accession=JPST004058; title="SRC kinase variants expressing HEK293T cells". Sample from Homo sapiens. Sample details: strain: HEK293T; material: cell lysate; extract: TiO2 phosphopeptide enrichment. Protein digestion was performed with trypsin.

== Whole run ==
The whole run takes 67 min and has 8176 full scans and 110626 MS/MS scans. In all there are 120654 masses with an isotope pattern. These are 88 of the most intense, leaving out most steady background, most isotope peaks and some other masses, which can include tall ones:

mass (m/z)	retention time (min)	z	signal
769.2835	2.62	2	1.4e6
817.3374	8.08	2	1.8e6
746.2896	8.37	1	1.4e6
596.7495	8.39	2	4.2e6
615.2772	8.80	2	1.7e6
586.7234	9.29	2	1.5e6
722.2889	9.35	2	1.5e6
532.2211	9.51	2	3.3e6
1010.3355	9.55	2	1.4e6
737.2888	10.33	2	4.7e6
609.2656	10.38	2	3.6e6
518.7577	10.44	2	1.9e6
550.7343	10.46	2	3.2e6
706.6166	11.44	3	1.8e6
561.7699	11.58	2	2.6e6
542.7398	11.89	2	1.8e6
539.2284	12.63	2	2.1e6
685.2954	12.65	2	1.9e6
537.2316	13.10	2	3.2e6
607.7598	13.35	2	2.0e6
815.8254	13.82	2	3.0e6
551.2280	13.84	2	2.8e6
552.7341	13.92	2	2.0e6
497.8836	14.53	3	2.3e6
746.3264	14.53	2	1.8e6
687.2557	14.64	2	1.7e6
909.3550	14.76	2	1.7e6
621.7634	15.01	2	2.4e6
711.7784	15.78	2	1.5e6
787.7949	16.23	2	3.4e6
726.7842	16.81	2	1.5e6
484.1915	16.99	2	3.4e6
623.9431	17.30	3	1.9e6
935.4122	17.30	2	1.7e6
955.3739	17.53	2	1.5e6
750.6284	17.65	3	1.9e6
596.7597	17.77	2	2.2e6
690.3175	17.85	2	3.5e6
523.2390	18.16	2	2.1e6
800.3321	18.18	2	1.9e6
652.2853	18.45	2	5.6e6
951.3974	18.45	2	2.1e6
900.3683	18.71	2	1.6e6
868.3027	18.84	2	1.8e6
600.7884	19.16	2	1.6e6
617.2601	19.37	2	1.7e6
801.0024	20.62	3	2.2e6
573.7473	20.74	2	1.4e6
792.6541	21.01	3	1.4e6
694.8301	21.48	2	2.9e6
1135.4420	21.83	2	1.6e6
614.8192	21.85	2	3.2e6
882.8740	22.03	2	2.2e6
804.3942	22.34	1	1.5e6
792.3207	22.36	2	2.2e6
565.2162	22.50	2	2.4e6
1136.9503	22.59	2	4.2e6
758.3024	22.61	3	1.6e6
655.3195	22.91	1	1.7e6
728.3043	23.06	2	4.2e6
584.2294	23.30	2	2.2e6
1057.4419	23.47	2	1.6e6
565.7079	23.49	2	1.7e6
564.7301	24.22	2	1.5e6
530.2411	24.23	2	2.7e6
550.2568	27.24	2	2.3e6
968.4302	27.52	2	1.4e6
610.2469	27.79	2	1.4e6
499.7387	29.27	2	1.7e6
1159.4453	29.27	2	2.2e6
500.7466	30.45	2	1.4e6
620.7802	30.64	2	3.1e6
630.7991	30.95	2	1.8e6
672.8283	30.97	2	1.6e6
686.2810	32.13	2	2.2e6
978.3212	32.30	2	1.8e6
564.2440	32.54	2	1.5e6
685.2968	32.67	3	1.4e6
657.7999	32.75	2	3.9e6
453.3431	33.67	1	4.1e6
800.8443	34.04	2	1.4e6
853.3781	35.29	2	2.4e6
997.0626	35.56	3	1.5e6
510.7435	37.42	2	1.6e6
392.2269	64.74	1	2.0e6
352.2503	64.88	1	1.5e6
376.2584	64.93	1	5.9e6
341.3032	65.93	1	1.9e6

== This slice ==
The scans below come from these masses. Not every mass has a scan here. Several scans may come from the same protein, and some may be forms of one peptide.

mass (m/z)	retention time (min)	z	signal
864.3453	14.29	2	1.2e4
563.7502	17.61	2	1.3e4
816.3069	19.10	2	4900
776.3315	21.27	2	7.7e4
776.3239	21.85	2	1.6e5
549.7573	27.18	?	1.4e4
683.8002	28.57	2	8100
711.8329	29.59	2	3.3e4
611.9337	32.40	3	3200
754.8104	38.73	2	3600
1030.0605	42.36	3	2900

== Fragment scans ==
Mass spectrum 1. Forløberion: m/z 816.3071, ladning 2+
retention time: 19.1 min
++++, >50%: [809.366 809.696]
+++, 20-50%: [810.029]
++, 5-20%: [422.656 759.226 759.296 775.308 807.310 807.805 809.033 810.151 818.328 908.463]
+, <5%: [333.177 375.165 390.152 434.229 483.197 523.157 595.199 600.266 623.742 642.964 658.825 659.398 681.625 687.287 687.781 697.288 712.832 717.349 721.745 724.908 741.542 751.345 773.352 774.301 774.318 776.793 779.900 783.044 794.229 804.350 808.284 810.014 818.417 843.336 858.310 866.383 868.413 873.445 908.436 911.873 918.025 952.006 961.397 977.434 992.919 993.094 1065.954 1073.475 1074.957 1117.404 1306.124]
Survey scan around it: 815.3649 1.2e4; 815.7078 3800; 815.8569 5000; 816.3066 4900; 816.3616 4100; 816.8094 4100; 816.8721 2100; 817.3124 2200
Candidate sequences:
1) DREDY(ph)VPY(ph)TGEK | 80%
2) DREDY(ph)VPYT(ph)GEK | 10%
Same sequence; the site is what is uncertain.
Ion assignments for the first candidate: y3 333.177 | y4 434.229 | b5 759.226 | y6 774.301 | precursor-H2O 2+ 807.310 | precursor-NH3 2+ 807.805 | b6 858.310

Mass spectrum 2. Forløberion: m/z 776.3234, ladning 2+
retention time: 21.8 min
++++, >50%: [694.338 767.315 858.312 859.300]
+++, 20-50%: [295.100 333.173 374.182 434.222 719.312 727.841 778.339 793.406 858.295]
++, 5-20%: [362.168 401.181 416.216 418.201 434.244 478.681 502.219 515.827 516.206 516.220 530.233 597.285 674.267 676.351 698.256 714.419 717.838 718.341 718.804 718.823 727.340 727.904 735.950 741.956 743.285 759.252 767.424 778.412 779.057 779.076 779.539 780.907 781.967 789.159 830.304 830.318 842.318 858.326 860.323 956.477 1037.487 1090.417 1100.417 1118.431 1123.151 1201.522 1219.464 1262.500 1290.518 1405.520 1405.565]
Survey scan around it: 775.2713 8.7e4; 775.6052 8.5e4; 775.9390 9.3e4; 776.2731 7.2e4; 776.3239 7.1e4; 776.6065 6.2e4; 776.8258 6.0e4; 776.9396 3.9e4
Candidate sequences:
1) DREDY(ph)VPYTGEK | 99%
Ion assignments: y3 333.173 | internal PYT 362.168 | b3 401.181 | y4-H2O 416.216 | y4 434.222 | b4 516.206 | y5 597.285 | y6 694.338 | y11 2+ 718.804 | precursor-H3PO4 2+ 727.340 | precursor-H2O 2+ 767.315 | y7 793.406 | a6 830.304 | b6 858.295 | a8 1090.417 | b8-H2O 1100.417 | b8 1118.431 | b9 1219.464 | y10-H2O 1262.500 | b11 1405.520

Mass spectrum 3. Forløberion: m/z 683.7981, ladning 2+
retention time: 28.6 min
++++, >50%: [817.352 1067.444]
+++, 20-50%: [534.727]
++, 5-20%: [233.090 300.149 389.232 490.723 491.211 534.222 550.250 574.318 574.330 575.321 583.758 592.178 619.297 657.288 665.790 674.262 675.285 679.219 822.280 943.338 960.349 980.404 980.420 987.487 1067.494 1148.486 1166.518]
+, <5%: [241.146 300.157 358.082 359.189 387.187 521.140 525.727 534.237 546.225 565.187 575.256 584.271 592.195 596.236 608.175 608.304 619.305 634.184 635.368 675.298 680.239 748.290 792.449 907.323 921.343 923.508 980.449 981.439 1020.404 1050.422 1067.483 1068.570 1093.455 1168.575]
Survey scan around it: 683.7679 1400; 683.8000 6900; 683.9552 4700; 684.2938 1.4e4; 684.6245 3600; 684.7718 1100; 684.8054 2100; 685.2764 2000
Candidate sequences:
1) EAVSYY(ph)NALEK | 99%
Ion assignments: b3 300.157 | internal Y(ph)N 358.082 | b4 387.187 | internal YY(ph)N 521.140 | y8 2+ 534.222 | b5 550.250 | y5 574.318 | y9-NH3 2+ 575.256 | y9 2+ 583.758 | internal YY(ph)NA 592.178 | internal SYY(ph)N 608.175 | precursor-NH3 2+ 675.285 | y6 817.352 | b7 907.323 | b8-H2O 960.349 | y7 980.420 | y8-NH3 1050.422 | y8 1067.444 | y9-H2O 1148.486 | y9 1166.518

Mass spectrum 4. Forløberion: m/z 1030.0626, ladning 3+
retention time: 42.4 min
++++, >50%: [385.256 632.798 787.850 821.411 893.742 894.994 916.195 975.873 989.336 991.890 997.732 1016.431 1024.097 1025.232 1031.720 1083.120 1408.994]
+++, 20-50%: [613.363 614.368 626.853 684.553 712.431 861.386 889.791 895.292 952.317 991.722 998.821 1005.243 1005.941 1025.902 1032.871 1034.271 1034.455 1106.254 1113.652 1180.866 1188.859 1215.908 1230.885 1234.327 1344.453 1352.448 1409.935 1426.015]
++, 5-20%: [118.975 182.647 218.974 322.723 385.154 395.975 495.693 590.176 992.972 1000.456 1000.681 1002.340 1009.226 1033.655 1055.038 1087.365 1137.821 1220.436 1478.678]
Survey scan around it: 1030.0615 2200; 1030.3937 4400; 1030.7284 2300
Candidate sequences:
1) HS(ph)TSGTDEGEDGDEPDDGS(ph)NDVVDLLPR | 25%
2) HSTS(ph)GTDEGEDGDEPDDGS(ph)NDVVDLLPR | 20%
3) HSTSGT(ph)DEGEDGDEPDDGS(ph)NDVVDLLPR | 10%
4) HST(ph)SGTDEGEDGDEPDDGS(ph)NDVVDLLPR | 10%
5) something else | 35%
Same sequence; the site is what is uncertain.
Ion assignments for the first candidate: y3 385.256 | y5 613.363 | y11 2+ 632.798 | y6 712.431 | y14-NH3 2+ 787.850 | b8 895.292 | b9 952.317 | b22 2+ 1188.859 | b25 2+ 1352.448 | b26 2+ 1408.994

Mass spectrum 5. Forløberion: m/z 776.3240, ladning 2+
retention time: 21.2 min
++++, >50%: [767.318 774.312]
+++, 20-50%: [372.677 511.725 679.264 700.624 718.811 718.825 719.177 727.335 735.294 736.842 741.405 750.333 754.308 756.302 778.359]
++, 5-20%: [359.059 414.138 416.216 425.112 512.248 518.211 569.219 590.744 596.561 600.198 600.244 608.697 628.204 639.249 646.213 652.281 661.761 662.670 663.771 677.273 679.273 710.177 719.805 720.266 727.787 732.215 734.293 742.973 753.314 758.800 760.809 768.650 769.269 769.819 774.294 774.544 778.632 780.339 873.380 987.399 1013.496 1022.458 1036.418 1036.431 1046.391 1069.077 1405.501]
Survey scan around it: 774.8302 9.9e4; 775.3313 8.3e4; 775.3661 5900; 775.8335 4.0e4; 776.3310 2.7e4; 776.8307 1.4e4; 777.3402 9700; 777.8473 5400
Candidate sequences:
1) DREDYVPY(ph)TGEK | 90%
Ion assignments: y4-H2O 416.216 | internal PY(ph)TGE 628.204 | b5 679.264 | y11 2+ 718.811 | precursor-H3PO4 2+ 727.335 | y6-H2O 756.302 | precursor-H2O 2+ 767.318 | y6 774.312 | y7 873.380 | y8 1036.431

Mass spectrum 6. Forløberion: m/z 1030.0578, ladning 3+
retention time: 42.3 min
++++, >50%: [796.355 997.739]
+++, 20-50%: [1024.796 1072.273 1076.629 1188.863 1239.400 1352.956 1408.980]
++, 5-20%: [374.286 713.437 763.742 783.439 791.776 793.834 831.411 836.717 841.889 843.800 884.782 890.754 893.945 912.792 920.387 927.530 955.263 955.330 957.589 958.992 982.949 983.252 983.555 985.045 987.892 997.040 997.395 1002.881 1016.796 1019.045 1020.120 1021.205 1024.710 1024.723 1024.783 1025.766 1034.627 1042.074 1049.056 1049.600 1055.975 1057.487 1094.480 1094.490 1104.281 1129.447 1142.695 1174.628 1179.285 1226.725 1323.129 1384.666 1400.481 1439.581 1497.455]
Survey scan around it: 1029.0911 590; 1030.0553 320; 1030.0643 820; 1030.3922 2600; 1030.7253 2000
Candidate sequences:
1) HS(ph)TSGTDEGEDGDEPDDGS(ph)NDVVDLLPR | 20%
2) HSTS(ph)GTDEGEDGDEPDDGS(ph)NDVVDLLPR | 20%
3) HSTSGT(ph)DEGEDGDEPDDGS(ph)NDVVDLLPR | 10%
4) HST(ph)SGTDEGEDGDEPDDGS(ph)NDVVDLLPR | 10%
5) something else | 40%
Same sequence; the site is what is uncertain.
Ion assignments for the first candidate: y14 2+ 796.355 | b17 2+ 912.792 | precursor-H3PO4 3+ 997.395 | b19 2+ 1024.796 | b22 2+ 1188.863 | b26-NH3 2+ 1400.481 | b26 2+ 1408.980 | b14 1497.455

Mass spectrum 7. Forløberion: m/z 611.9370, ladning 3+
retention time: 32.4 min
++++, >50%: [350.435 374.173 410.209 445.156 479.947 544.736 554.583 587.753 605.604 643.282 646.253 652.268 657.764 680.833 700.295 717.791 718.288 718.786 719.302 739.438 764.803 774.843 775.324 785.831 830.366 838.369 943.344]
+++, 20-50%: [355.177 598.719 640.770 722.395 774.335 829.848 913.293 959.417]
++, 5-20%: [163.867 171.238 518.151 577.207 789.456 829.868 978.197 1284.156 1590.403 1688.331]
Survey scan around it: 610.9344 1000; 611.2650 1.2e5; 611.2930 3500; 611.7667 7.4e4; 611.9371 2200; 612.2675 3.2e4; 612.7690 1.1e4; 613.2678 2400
Candidate sequences:
1) SAQIMESQY(ph)GHLFDK | 90%
Ion assignments: internal IME 374.173 | y9 2+ 587.753 | b6-NH3 643.282 | y10 2+ 652.268 | y11 2+ 717.791 | y11 2+ M+1 718.288 | y12 2+ 774.335 | y13-NH3 2+ 829.848 | y13 2+ 838.369 | y7 959.417

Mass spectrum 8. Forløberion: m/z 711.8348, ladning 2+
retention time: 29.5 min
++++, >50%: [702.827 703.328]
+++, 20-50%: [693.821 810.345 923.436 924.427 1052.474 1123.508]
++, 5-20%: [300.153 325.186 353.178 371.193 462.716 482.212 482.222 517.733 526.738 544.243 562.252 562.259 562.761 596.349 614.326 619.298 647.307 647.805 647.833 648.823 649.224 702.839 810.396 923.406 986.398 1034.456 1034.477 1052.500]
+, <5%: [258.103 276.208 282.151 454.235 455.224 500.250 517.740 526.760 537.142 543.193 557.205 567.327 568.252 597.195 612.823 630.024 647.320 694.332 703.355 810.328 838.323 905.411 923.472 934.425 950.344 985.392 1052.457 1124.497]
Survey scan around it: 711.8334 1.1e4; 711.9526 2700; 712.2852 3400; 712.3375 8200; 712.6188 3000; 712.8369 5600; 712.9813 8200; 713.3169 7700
Candidate sequences:
1) EGLAELY(ph)EYKK | 85%
2) EGLAELYEY(ph)KK | 15%
Same sequence; the site is what is uncertain.
Ion assignments for the first candidate: b3 300.153 | b4-H2O 353.178 | b4 371.193 | b5-H2O 482.222 | y7-H2O 2+ 517.733 | y7 2+ 526.738 | internal AELY(ph) 557.205 | y8 2+ 562.259 | y8 2+ M+1 562.761 | y10 2+ 647.307 | y10 2+ M+1 647.805 | internal LY(ph)EY 649.224 | precursor-H2O 2+ 702.827 | precursor-NH3 2+ 703.328 | y5 810.345 | y6-H2O 905.411 | y6 923.436 | b8 985.392 | y7-H2O 1034.456 | y7 1052.474 | y8 1123.508

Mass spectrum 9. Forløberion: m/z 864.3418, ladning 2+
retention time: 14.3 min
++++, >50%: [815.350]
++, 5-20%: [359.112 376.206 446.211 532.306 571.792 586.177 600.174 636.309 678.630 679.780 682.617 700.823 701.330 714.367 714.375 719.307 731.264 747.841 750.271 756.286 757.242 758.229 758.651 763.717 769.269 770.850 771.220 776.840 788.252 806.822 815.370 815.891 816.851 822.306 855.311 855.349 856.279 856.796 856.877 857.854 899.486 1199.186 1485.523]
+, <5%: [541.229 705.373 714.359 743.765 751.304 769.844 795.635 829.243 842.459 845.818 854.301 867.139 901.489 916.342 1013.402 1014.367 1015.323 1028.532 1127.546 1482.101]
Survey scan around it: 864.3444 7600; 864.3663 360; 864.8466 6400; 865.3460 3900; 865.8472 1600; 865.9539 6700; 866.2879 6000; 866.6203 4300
Candidate sequences:
1) S(ph)C(cam)EENEGKPQNMPK | 99%
Ion assignments: y10 2+ 571.792 | y11 2+ 636.309 | y12 2+ 700.823 | y12 2+ M+1 701.330 | y6 714.359 | b7-H3PO4 788.252 | precursor-H3PO4 2+ 815.350 | y7 842.459 | precursor-H2O 2+ 855.349 | y8 899.486 | b8-H3PO4 916.342 | b9-H3PO4 1013.402 | y9 1028.532

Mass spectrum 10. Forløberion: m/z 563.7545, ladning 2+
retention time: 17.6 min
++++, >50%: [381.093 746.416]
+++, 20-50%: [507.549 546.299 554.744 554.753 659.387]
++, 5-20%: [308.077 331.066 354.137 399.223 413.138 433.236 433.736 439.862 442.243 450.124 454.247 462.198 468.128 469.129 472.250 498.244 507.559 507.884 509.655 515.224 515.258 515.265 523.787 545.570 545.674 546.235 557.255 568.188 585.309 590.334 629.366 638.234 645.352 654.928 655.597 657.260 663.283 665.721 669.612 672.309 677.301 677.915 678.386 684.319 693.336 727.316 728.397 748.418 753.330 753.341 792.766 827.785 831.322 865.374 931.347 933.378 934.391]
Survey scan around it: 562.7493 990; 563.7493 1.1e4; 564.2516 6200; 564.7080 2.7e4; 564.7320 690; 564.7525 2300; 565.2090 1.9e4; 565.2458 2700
Candidate sequences:
1) Y(ph)HSLGNISR | 99%
Ion assignments: b2 381.093 | y8-H2O 2+ 433.236 | y8 2+ 442.243 | b3-H2O 450.124 | b3 468.128 | y4-NH3 472.250 | y5 546.299 | precursor-H2O 2+ 554.753 | b5 638.234 | y6 659.387 | y7-H2O 728.397 | y7 746.416 | b7 865.374 | b8-H2O 934.391

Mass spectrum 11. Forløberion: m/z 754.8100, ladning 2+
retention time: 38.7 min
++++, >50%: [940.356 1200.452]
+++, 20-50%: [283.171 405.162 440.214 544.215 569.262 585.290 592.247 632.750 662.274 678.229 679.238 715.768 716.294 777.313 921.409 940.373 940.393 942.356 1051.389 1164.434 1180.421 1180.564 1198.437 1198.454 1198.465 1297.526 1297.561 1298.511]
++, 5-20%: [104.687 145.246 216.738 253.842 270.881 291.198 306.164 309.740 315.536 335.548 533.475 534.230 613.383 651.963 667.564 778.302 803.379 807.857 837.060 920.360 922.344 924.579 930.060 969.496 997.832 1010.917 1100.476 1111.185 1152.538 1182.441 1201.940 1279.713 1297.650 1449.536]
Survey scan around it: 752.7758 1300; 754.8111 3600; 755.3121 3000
Candidate sequences: unknown

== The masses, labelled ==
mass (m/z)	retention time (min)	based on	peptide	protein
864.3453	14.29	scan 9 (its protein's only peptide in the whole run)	S(ph)C(cam)EENEGKPQNMPK	TCEAL8 (rests on one peptide)
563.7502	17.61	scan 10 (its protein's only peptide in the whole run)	Y(ph)HSLGNISR	DMWD (rests on one peptide)
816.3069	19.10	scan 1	DREDY(ph)VPY(ph)TGEK (site uncertain)	TMOD3
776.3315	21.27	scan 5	DREDYVPY(ph)TGEK	TMOD3
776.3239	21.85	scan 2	DREDY(ph)VPYTGEK	TMOD3
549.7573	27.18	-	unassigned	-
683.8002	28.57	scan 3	EAVSYY(ph)NALEK	SPDL1
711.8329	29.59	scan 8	EGLAELY(ph)EYKK (site uncertain)	CKAP5
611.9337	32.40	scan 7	SAQIMESQY(ph)GHLFDK	MPP7
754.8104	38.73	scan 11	unassigned	-
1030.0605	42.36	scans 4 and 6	HS(ph)TSGTDEGEDGDEPDDGS(ph)NDVVDLLPR (only a guess)	CKAP5, if the peptide is right